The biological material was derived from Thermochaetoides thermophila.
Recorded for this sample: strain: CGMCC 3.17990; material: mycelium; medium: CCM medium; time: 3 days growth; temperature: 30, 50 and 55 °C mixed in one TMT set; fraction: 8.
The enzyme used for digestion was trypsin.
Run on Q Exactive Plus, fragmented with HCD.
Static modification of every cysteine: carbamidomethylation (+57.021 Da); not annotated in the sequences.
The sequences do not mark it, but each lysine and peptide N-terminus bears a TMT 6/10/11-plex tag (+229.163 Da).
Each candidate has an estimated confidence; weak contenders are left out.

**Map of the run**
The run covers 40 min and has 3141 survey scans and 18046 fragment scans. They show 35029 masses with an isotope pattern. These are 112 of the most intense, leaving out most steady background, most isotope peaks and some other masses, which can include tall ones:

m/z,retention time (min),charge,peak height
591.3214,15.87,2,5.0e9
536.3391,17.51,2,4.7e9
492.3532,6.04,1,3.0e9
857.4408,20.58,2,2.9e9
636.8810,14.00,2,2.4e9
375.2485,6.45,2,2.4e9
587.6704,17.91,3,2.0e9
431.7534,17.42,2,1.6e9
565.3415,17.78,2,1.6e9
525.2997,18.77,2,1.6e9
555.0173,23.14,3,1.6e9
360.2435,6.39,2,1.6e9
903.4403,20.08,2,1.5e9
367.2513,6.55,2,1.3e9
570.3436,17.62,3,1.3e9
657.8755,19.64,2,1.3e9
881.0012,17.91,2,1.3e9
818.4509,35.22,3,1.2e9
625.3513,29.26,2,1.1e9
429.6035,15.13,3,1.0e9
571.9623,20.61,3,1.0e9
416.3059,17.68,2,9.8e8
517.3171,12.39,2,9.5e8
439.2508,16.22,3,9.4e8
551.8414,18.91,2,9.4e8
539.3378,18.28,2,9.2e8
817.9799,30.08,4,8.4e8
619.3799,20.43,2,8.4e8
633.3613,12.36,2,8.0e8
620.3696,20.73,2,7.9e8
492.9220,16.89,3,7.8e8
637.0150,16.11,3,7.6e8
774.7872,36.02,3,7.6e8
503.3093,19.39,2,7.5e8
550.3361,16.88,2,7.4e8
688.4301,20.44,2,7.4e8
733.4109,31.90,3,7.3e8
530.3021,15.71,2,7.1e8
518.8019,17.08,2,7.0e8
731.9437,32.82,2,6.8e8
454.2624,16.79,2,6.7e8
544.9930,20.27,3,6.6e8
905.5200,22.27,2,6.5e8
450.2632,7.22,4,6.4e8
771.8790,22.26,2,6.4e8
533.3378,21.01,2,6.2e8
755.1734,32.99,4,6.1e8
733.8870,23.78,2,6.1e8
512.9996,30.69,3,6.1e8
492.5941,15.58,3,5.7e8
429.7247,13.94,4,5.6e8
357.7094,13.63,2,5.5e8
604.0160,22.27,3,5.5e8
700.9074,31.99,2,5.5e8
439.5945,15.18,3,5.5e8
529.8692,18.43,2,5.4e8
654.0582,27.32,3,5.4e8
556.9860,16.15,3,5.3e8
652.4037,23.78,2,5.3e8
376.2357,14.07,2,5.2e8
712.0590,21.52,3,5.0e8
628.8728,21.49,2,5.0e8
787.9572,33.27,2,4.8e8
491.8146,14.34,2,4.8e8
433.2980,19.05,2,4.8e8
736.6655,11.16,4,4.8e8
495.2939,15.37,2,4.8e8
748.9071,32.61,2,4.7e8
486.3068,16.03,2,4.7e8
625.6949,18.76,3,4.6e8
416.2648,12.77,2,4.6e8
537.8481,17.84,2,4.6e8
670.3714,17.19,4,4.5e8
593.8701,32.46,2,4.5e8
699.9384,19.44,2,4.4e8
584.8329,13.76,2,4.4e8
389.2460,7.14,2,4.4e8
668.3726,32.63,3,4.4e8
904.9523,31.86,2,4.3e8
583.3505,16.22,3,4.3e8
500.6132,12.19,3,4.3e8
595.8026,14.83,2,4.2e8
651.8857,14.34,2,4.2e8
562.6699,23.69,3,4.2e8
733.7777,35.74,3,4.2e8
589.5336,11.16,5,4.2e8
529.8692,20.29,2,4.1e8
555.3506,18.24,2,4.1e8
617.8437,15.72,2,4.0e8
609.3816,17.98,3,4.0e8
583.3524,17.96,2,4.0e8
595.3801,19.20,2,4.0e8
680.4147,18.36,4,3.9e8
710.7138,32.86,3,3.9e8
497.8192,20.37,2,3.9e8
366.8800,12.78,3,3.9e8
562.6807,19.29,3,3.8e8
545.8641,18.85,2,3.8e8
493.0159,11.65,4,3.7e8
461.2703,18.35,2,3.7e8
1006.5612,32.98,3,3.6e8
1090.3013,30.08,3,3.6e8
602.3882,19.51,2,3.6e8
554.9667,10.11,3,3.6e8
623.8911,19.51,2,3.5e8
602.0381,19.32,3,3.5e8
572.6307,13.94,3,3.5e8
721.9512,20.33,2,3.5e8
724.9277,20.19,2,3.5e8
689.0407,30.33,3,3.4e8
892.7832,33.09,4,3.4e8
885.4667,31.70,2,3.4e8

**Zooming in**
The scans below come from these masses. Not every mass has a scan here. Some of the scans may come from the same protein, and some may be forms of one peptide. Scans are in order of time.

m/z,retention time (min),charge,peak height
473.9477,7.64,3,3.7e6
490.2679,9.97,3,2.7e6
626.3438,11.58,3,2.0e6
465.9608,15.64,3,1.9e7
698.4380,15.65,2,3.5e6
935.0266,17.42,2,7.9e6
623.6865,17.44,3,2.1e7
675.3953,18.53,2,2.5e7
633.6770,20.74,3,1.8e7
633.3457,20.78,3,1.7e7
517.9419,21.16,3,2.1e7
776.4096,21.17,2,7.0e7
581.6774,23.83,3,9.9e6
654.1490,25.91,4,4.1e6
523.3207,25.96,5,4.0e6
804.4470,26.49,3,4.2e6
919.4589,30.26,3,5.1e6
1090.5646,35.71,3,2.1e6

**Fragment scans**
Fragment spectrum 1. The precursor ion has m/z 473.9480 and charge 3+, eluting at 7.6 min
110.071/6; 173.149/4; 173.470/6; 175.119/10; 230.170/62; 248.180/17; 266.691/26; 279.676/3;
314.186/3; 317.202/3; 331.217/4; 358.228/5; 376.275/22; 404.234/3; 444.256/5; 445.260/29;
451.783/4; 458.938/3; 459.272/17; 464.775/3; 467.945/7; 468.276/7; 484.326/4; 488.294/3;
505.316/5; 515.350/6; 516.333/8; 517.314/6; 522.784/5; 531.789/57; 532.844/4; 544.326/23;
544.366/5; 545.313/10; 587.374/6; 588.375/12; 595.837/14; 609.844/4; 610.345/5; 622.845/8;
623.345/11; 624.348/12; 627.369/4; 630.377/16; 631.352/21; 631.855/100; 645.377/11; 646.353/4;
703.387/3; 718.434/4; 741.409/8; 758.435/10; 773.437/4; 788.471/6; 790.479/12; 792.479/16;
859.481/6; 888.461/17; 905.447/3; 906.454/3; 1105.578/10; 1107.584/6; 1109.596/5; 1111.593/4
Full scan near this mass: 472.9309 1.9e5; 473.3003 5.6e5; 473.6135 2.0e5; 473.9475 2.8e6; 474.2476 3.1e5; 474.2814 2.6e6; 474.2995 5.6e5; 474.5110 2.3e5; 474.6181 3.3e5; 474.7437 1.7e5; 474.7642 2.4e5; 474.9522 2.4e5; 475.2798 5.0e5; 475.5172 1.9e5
Best candidate: TNVTQDRK (high)
Peaks accounted for: 230.170 cleaved tag; 266.691 y2²⁺; 331.217 b1; 376.275 y1; 445.260 b2; 467.945 precursor-H2O³⁺; 468.276 precursor-NH3³⁺; 488.294 y6²⁺; 515.350 y2-NH3; 516.333 a3; 522.784 b7²⁺; 544.326 b3; 545.313 y7²⁺; 627.369 b4-H2O; 630.377 y3-NH3; 645.377 b4; 758.435 y4-NH3; 773.437 b5; 859.481 y5-NH3; 888.461 b6

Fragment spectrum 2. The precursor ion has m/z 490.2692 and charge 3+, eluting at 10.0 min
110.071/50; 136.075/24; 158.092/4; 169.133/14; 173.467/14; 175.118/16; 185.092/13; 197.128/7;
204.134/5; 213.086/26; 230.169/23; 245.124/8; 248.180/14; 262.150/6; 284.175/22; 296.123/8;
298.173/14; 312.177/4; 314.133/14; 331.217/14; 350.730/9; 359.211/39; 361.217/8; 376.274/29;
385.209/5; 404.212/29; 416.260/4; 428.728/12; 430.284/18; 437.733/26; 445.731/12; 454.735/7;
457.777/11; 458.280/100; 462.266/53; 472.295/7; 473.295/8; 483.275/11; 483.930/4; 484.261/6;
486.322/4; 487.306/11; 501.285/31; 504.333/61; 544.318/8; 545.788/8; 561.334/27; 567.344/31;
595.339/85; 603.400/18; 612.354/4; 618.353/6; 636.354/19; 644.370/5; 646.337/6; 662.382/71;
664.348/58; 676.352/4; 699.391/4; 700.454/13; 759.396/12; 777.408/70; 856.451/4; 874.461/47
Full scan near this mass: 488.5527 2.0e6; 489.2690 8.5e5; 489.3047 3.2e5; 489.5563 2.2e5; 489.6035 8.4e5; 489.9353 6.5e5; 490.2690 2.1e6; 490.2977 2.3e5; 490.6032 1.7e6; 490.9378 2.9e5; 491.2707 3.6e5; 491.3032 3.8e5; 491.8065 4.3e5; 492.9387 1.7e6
Best candidate: EVHPN(+0.98)TVTVSR (high)
Peaks accounted for: 110.071 imm(H); 158.092 y1-NH3; 175.118 y1; 185.092 internal PN(+0.98)-CO; 213.086 internal PN(+0.98); 230.169 cleaved tag; 245.124 y2-NH3; 262.150 y2; 296.123 internal PN(+0.98)T-H2O; 298.173 b3²⁺; 314.133 internal PN(+0.98)T; 331.217 a1; 359.211 b1; 361.217 y3; 404.212 b5²⁺; 428.728 y8-H2O²⁺; 430.284 a2; 437.733 y8²⁺; 445.731 b6-H2O²⁺; 454.735 b6²⁺; 458.280 b2; 462.266 y4; 484.261 precursor-H2O³⁺; 545.788 b8-H2O²⁺; 561.334 y5; 567.344 a3; 595.339 b3; 644.370 y6-H2O; 662.382 y6; 759.396 y7-H2O; 777.408 y7; 856.451 y8-H2O; 874.461 y8

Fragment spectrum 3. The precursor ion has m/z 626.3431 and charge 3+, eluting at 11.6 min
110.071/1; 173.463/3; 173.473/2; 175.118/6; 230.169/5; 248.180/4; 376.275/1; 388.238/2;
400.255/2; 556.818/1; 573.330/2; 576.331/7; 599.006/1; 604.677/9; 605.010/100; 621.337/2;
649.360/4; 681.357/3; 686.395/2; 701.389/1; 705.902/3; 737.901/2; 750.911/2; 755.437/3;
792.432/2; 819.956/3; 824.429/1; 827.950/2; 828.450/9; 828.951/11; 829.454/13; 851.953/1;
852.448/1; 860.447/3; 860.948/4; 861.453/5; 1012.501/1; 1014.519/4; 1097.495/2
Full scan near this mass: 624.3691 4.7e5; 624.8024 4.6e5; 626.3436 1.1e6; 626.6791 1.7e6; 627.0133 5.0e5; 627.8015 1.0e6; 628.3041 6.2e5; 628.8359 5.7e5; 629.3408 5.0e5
Best candidate: M(+15.99)EKPSENAIVER (fairly high)
Peaks accounted for: 175.118 y1; 230.169 cleaved tag; 605.010 precursor-CH4SO³⁺; 681.357 b8²⁺; 686.395 y10²⁺; 701.389 y6; 737.901 b9²⁺; 750.911 y11²⁺; 851.953 b11²⁺; 852.448 b11²⁺ 13C; 1014.519 y9

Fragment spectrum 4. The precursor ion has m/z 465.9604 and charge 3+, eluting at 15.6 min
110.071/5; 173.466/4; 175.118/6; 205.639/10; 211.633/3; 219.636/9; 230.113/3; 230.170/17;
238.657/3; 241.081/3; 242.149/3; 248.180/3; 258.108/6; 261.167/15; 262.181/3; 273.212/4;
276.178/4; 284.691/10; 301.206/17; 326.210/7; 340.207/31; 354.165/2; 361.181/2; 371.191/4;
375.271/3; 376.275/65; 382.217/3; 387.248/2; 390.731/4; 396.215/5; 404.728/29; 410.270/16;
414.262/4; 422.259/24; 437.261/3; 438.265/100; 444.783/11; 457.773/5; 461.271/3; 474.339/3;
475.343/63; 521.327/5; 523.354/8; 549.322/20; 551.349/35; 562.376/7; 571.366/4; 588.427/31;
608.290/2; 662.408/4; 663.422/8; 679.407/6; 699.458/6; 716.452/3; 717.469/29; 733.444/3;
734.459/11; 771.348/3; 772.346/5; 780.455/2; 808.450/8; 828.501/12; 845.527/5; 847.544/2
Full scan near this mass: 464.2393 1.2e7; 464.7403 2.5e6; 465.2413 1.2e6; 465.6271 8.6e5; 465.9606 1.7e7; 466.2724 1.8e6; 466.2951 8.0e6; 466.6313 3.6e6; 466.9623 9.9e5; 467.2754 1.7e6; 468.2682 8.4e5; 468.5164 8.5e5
Best candidate: AHIQELVK (high)
Peaks accounted for: 110.071 imm(H); 219.636 b2²⁺; 230.113 internal QE-CO; 230.170 cleaved tag; 242.149 internal IQ; 258.108 internal QE; 273.212 a1; 276.178 b3²⁺; 301.206 b1; 340.207 b4²⁺; 371.191 internal IQE; 376.275 y1; 396.215 b5-NH3²⁺; 404.728 b5²⁺; 410.270 a2; 414.262 y5-H2O²⁺; 438.265 b2; 461.271 b6²⁺; 475.343 y2; 523.354 a3; 551.349 b3; 588.427 y3; 679.407 b4; 699.458 y4-H2O; 717.469 y4; 780.455 a5; 808.450 b5; 828.501 y5-NH3; 845.527 y5

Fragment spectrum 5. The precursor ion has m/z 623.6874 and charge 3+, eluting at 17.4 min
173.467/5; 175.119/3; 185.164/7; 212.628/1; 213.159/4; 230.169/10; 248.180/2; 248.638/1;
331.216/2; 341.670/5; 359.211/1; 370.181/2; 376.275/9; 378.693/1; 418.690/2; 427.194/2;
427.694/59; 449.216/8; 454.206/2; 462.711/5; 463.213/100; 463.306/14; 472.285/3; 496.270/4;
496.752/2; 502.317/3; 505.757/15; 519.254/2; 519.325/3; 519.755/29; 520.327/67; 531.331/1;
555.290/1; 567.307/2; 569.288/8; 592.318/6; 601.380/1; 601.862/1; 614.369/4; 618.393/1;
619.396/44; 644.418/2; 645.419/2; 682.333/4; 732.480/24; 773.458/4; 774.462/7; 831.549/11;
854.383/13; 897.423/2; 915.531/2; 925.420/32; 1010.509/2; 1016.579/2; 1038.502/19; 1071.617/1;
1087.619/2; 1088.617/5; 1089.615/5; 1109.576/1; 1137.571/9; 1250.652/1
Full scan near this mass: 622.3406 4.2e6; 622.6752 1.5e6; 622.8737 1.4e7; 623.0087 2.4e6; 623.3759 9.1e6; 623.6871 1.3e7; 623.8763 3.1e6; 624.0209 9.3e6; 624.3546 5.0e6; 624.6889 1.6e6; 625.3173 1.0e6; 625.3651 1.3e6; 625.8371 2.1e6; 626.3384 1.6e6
Best candidate: EHADGDAIVIVGSK (high)
Peaks accounted for: 185.164 internal IV-CO; 213.159 internal IV; 230.169 cleaved tag; 248.638 b2²⁺; 331.216 a1; 341.670 b4²⁺; 359.211 b1; 370.181 b5²⁺; 376.275 y1; 418.690 b6-H2O²⁺; 427.694 b6²⁺; 454.206 b7-H2O²⁺; 463.213 b7²⁺; 463.306 y2; 496.270 b2; 502.317 y3-H2O; 519.755 b8²⁺; 520.327 y3; 567.307 b3; 569.288 b9²⁺; 601.380 y4-H2O; 619.396 y4; 682.333 b4; 732.480 y5; 831.549 y6; 854.383 b6; 897.423 a7; 925.420 b7; 1010.509 a8; 1038.502 b8; 1109.576 a9; 1137.571 b9; 1250.652 b10

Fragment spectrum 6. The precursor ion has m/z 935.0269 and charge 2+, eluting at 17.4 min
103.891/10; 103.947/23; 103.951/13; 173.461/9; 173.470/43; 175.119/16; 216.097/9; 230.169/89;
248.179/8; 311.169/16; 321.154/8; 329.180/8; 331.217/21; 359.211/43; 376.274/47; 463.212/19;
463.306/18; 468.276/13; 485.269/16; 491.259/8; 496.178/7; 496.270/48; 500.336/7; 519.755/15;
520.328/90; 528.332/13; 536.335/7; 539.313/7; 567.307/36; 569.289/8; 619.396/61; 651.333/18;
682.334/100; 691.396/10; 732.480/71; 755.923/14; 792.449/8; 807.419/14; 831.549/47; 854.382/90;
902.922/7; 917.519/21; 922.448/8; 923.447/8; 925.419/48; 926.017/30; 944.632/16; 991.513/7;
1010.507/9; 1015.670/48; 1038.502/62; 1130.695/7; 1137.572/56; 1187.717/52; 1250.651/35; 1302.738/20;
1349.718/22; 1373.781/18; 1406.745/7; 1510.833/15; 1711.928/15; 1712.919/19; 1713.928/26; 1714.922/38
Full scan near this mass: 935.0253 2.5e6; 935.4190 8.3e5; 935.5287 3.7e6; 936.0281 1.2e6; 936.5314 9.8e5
Same neutral mass as scan 5, in a different charge state and at about the same time. The peaks in common include scan 5's b9²⁺, b10, y1, y2, y3, y4, y5 and y6.
Best candidate: EHADGDAIVIVGSK (high)
Peaks accounted for: 230.169 cleaved tag; 331.217 a1; 359.211 b1; 376.274 y1; 463.212 b7²⁺; 463.306 y2; 468.276 a2; 496.270 b2; 519.755 b8²⁺; 520.328 y3; 539.313 a3; 567.307 b3; 569.289 b9²⁺; 619.396 y4; 682.334 b4; 732.480 y5; 755.923 y13²⁺; 831.549 y6; 854.382 b6; 925.419 b7; 926.017 precursor-H2O²⁺; 944.632 y7; 1010.507 a8; 1015.670 y8; 1038.502 b8; 1130.695 y9; 1137.572 b9; 1187.717 y10; 1250.651 b10; 1302.738 y11; 1349.718 b11; 1373.781 y12; 1406.745 b12; 1510.833 y13

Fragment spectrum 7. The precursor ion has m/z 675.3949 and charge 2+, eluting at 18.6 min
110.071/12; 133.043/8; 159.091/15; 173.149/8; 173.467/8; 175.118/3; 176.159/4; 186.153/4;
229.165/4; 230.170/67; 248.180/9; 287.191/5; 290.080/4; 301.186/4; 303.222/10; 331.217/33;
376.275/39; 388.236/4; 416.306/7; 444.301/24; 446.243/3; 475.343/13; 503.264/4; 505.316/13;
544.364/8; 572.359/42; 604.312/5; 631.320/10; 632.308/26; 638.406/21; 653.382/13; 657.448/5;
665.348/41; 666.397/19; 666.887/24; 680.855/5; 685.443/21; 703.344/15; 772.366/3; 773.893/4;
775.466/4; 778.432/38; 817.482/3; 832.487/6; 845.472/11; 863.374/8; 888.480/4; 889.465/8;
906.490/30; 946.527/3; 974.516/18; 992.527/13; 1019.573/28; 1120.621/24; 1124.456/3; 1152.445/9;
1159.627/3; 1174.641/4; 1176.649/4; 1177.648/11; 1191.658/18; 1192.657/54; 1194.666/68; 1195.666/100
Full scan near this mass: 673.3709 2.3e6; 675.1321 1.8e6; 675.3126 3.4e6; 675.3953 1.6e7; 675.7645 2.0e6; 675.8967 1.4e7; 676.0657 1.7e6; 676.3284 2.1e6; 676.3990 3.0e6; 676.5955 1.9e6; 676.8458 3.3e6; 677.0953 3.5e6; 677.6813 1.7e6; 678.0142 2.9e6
Best candidate: TLQLCEK (high)
Peaks accounted for: 133.043 imm(C(cam)); 230.170 cleaved tag; 290.080 internal CE; 303.222 a1; 331.217 b1; 376.275 y1; 416.306 a2; 444.301 b2; 505.316 y2; 544.364 a3; 572.359 b3; 657.448 a4; 665.348 y3; 666.887 precursor-NH3²⁺; 685.443 b4; 778.432 y4; 817.482 a5; 845.472 b5; 888.480 y5-H2O; 889.465 y5-NH3; 906.490 y5; 946.527 a6; 974.516 b6; 1019.573 y6

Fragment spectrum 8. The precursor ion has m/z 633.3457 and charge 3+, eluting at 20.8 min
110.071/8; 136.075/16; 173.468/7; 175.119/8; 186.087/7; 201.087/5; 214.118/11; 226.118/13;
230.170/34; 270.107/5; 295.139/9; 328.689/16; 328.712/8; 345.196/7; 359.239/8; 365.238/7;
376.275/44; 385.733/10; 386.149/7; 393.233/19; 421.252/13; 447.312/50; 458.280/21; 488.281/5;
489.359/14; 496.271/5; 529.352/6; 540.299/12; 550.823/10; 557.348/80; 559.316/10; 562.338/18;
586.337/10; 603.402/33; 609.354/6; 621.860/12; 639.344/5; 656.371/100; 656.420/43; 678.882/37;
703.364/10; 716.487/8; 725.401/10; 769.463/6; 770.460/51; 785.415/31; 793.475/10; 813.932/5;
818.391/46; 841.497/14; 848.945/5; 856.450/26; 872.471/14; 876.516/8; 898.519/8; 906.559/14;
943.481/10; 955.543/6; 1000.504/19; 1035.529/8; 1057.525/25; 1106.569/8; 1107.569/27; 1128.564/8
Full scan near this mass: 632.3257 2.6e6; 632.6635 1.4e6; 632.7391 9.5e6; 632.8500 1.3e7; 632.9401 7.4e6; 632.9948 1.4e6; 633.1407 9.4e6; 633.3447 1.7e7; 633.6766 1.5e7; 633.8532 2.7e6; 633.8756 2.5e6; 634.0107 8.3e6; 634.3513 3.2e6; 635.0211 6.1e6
Best candidate: DLVVNAGGSAEPAELAR (high)
Peaks accounted for: 175.119 y1; 186.087 internal NA; 201.087 internal AE; 214.118 internal VN; 230.170 cleaved tag; 328.689 y6²⁺; 345.196 b1; 359.239 y3; 458.280 b2; 488.281 y4; 529.352 a3; 557.348 b3; 559.316 y5; 639.344 y6-NH3; 656.371 y6; 656.420 b4; 770.460 b5; 785.415 y7; 841.497 b6; 856.450 y8; 898.519 b7; 943.481 y9; 955.543 b8; 1000.504 y10; 1057.525 y11; 1128.564 y12

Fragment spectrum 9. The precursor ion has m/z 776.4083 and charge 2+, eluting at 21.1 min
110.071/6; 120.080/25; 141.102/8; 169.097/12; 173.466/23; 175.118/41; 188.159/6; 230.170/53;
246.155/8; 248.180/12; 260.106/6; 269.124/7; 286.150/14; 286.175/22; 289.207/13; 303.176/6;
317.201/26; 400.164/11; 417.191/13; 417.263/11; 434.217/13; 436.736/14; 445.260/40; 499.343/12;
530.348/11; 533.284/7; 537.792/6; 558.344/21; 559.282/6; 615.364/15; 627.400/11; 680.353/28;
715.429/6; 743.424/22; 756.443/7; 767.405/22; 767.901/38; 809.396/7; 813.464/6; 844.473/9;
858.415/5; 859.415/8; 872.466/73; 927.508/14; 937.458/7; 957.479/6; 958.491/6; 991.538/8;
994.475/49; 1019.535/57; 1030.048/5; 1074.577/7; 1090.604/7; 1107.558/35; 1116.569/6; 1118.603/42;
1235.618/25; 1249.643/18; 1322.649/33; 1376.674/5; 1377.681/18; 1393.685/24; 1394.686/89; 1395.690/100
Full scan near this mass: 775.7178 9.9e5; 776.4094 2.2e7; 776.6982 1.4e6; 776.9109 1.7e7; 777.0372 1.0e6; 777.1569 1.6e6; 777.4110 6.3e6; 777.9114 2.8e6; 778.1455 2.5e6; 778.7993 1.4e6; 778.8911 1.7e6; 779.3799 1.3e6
Best candidate: SQLGQEFVMQR (high)
Peaks accounted for: 120.080 imm(F); 175.118 y1; 230.170 cleaved tag; 260.106 internal MQ; 286.150 y2-NH3; 289.207 a1; 303.176 y2; 317.201 b1; 417.191 y3-NH3; 417.263 a2; 434.217 y3; 445.260 b2; 530.348 a3; 533.284 y4; 558.344 b3; 615.364 b4; 680.353 y5; 715.429 a5; 743.424 b5; 767.405 precursor-H2O²⁺; 767.901 precursor-NH3²⁺; 809.396 y6; 844.473 a6; 872.466 b6; 937.458 y7; 991.538 a7; 994.475 y8; 1019.535 b7; 1090.604 a8; 1107.558 y9; 1118.603 b8; 1235.618 y10; 1249.643 b9

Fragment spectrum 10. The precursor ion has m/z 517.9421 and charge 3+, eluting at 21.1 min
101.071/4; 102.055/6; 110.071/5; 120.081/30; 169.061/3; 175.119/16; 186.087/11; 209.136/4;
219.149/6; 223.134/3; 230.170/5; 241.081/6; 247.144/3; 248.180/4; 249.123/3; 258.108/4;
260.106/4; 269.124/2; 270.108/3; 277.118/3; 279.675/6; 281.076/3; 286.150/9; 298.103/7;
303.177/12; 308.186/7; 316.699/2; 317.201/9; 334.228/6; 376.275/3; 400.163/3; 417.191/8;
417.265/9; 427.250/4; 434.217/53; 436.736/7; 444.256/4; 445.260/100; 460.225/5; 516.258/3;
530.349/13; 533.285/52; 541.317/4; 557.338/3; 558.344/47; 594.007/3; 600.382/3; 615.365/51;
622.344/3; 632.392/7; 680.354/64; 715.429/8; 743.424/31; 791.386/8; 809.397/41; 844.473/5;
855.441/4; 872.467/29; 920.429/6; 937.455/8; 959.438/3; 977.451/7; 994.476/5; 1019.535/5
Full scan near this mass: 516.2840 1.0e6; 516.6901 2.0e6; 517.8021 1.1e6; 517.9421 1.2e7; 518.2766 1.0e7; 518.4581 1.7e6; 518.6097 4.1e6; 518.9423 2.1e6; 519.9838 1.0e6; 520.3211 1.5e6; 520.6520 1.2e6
Same neutral mass as scan 9, at another charge and at about the same time. Recurring here: scan 9's y1, y2, y3, y4, y5, y6, y7 and y8.
Best candidate: SQLGQEFVMQR (high)
Peaks accounted for: 101.071 imm(Q); 102.055 imm(E); 120.081 imm(F); 175.119 y1; 186.087 internal GQ; 219.149 internal FV-CO; 230.170 cleaved tag; 247.144 internal FV; 249.123 internal EF-CO; 258.108 internal QE; 260.106 internal MQ; 277.118 internal EF; 286.150 y2-NH3; 303.177 y2; 317.201 b1; 417.191 y3-NH3; 417.265 a2; 427.250 b2-H2O; 434.217 y3; 445.260 b2; 460.225 y7-H2O²⁺; 516.258 y4-NH3; 530.349 a3; 533.285 y4; 541.317 b3-NH3; 558.344 b3; 615.365 b4; 680.354 y5; 715.429 a5; 743.424 b5; 791.386 y6-H2O; 809.397 y6; 844.473 a6; 855.441 b6-NH3; 872.467 b6; 920.429 y7-NH3; 937.455 y7; 977.451 y8-NH3; 994.476 y8; 1019.535 b7

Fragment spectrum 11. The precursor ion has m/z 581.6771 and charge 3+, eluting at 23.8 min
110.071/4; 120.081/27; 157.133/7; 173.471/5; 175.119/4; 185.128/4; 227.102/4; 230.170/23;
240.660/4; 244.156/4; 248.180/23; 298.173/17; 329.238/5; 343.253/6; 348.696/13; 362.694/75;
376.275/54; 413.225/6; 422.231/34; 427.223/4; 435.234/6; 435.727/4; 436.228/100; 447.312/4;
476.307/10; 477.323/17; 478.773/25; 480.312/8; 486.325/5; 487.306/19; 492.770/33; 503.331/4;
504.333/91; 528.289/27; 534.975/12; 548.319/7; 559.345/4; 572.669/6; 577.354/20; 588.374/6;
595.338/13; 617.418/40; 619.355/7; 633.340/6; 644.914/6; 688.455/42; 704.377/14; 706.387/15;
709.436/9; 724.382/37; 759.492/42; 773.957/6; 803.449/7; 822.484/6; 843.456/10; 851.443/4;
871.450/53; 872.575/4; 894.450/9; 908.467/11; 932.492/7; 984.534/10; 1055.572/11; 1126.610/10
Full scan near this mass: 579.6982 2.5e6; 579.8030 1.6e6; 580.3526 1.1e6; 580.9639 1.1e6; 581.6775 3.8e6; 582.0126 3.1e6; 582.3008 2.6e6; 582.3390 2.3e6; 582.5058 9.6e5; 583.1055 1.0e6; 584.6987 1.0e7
Best candidate: IHDEFIAAIQK (high)
Peaks accounted for: 110.071 imm(H); 120.081 imm(F); 157.133 internal IA-CO; 185.128 internal IA; 230.170 cleaved tag; 240.660 b2²⁺; 244.156 y2-NH3²⁺; 298.173 b3²⁺; 343.253 b1; 362.694 b4²⁺; 376.275 y1; 427.223 b5-H2O²⁺; 436.228 b5²⁺; 480.312 b2; 486.325 y2-H2O; 487.306 y2-NH3; 492.770 b6²⁺; 504.333 y2; 528.289 b7²⁺; 595.338 b3; 617.418 y3; 688.455 y4; 724.382 b4; 759.492 y5; 843.456 a5; 871.450 b5; 872.575 y6; 984.534 b6; 1055.572 b7; 1126.610 b8

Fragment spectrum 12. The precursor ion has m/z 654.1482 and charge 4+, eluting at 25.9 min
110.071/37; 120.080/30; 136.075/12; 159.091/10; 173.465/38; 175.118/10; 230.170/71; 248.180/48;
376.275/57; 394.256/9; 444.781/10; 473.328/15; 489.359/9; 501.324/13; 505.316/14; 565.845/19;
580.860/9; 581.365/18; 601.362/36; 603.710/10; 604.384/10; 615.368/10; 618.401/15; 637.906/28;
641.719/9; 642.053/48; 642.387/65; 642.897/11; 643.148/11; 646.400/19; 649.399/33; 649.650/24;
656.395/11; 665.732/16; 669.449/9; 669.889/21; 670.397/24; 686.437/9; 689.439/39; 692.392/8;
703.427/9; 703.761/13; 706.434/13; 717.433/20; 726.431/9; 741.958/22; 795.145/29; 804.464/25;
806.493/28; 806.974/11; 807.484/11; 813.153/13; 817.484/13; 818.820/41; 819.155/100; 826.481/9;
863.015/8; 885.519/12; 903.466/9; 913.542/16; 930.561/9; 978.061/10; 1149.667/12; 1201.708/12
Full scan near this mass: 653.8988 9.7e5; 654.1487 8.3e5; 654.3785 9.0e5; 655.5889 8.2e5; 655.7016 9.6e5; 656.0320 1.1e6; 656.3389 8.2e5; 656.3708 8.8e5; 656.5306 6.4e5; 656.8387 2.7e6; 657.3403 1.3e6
Best candidate: AKETIEAHIKDALEK picked at isotope +1 (high)
Peaks accounted for: 110.071 imm(H); 230.170 cleaved tag; 376.275 y1; 394.256 b3²⁺; 444.781 b4²⁺; 501.324 b5²⁺; 505.316 y2; 565.845 b6²⁺; 581.365 y6²⁺; 601.362 b7²⁺; 603.710 b10³⁺; 618.401 y3; 637.906 y7²⁺; 642.053 b11³⁺; 642.387 b11³⁺ 13C; 649.399 precursor-H2O⁴⁺; 649.650 precursor-H2O⁴⁺ 13C; 665.732 b12³⁺; 669.889 b8²⁺; 670.397 b8²⁺ 13C; 689.439 y4; 703.427 b13³⁺; 703.761 b13³⁺ 13C; 706.434 y8²⁺; 717.433 b9-H2O²⁺; 726.431 b9²⁺; 741.958 y9²⁺; 804.464 y5; 863.015 y11²⁺; 913.542 y12²⁺; 978.061 y13²⁺; 1201.708 b7

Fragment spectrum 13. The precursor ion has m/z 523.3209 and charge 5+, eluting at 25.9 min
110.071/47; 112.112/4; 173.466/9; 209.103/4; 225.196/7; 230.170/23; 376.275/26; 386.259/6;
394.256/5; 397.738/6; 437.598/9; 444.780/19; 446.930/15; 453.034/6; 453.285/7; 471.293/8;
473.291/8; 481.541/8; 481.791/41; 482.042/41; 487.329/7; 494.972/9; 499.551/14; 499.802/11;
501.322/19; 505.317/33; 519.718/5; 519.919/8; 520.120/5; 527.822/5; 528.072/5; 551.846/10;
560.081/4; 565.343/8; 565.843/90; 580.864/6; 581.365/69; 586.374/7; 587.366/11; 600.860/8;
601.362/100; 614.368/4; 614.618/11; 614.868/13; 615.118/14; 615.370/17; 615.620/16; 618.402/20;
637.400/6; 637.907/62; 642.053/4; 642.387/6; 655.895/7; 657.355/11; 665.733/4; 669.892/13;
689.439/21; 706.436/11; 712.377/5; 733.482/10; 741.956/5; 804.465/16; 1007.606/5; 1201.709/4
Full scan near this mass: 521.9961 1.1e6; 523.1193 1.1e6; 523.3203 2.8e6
Best candidate: AKETIEAHIKDALEK (high)
Peaks accounted for: 110.071 imm(H); 209.103 internal AH; 230.170 cleaved tag; 376.275 y1; 394.256 b3²⁺; 444.780 b4²⁺; 446.930 b8³⁺; 471.293 y8³⁺; 473.291 internal KD; 494.972 y9³⁺; 501.322 b5²⁺; 505.317 y2; 519.718 precursor-H2O⁵⁺; 519.919 precursor-NH3⁵⁺; 520.120 precursor-NH3⁵⁺ 13C; 565.843 b6²⁺; 581.365 y6²⁺; 586.374 internal IKD; 601.362 b7²⁺; 618.402 y3; 637.907 y7²⁺; 642.053 b11³⁺; 642.387 b11³⁺ 13C; 665.733 b12³⁺; 669.892 b8²⁺; 689.439 y4; 706.436 y8²⁺; 741.956 y9²⁺; 804.465 y5; 1201.709 b7

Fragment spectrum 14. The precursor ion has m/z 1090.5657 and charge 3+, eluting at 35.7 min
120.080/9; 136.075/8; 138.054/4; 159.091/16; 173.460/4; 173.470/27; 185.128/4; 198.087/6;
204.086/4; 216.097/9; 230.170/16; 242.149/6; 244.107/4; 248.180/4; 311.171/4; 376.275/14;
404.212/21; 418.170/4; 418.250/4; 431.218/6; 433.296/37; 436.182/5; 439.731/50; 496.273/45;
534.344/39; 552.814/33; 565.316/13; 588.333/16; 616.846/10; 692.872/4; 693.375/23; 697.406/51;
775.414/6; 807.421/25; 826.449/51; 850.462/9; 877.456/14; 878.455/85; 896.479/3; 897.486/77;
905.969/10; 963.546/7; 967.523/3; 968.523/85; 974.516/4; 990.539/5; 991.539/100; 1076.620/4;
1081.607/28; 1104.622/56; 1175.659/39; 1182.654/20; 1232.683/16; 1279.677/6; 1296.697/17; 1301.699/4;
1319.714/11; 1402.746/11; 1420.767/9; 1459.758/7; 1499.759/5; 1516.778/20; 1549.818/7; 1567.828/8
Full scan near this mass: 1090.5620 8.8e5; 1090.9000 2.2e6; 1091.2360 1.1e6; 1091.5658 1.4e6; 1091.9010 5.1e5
Best candidate: STFQNAILAGSTFWGYNTLAAEYTGK (high)
Peaks accounted for: 120.080 imm(F); 136.075 imm(Y); 159.091 imm(W); 185.128 internal AI; 198.087 internal NT-H2O; 216.097 internal NT; 230.170 cleaved tag; 242.149 internal LAG; 244.107 internal WG; 376.275 y1; 418.250 b2; 433.296 y2; 436.182 internal GYNT; 534.344 y3; 565.316 b3; 693.375 b4; 697.406 y4; 807.421 b5; 826.449 y5; 850.462 a6; 878.455 b6; 897.486 y6; 963.546 a7; 968.523 y7; 974.516 b7-NH3; 991.539 b7; 1076.620 a8; 1081.607 y8; 1104.622 b8; 1175.659 b9; 1182.654 y9; 1232.683 b10; 1279.677 y10-NH3; 1296.697 y10; 1301.699 b11-H2O; 1319.714 b11; 1402.746 b12-H2O; 1420.767 b12; 1459.758 y11; 1499.759 y12-NH3; 1516.778 y12; 1549.818 b13-H2O; 1567.828 b13

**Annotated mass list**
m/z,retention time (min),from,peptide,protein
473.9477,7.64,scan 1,TNVTQDRK,Phenol 2-monooxygenase-like protein (G0SDZ2)
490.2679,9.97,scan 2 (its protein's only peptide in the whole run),EVHPN(+0.98)TVTVSR,Putative UPF0587 protein (G0RY31) (rests on one peptide)
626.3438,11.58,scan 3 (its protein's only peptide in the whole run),M(+15.99)EKPSENAIVER,Putative ARF guanine-nucleotide exchange factor (G0S629) (rests on one peptide)
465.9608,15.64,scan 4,AHIQELVK,Putative SCP160 protein (G0S906)
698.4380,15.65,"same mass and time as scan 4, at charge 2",AHIQELVK,Putative SCP160 protein (G0S906)
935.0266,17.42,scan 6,EHADGDAIVIVGSK,Putative SCP160 protein (G0S906)
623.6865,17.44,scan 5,EHADGDAIVIVGSK,Putative SCP160 protein (G0S906)
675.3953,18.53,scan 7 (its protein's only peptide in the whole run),TLQLCEK,threonine--tRNA ligase (G0SF27) (rests on one peptide)
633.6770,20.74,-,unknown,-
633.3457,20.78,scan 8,DLVVNAGGSAEPAELAR,Putative SCP160 protein (G0S906)
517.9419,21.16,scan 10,SQLGQEFVMQR,Phenol 2-monooxygenase-like protein (G0SDZ2)
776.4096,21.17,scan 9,SQLGQEFVMQR,Phenol 2-monooxygenase-like protein (G0SDZ2)
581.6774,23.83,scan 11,IHDEFIAAIQK,aldehyde dehydrogenase (NAD(+)) (G0S486)
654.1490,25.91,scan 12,AKETIEAHIKDALEK picked at isotope +1,aldehyde dehydrogenase (NAD(+)) (G0S486)
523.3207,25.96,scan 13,AKETIEAHIKDALEK,aldehyde dehydrogenase (NAD(+)) (G0S486)
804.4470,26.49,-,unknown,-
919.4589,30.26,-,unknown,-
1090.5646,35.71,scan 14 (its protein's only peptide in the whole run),STFQNAILAGSTFWGYNTLAAEYTGK,Rhomboid family membrane protein (G0SGI7) (rests on one peptide)

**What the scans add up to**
- Scans 1, 9 and 10: 2 peptides of Phenol 2-monooxygenase-like protein (CTHT_0053520, G0SDZ2, Chaetomium thermophilum). These scans cover residues 220-227 and 315-325 of its 683 residues.
- Scans 4, 5, 6 and 8: 3 peptides of Putative SCP160 protein (CTHT_0044100, G0S906, Chaetomium thermophilum). These scans cover residues 958-974, 1074-1081 and 1242-1255 of its 1279 residues.
- Scans 11, 12 and 13: 2 peptides of aldehyde dehydrogenase (NAD(+)) (CTHT_0031090, G0S486, Chaetomium thermophilum). These scans cover residues 278-288 and 313-327 of its 466 residues.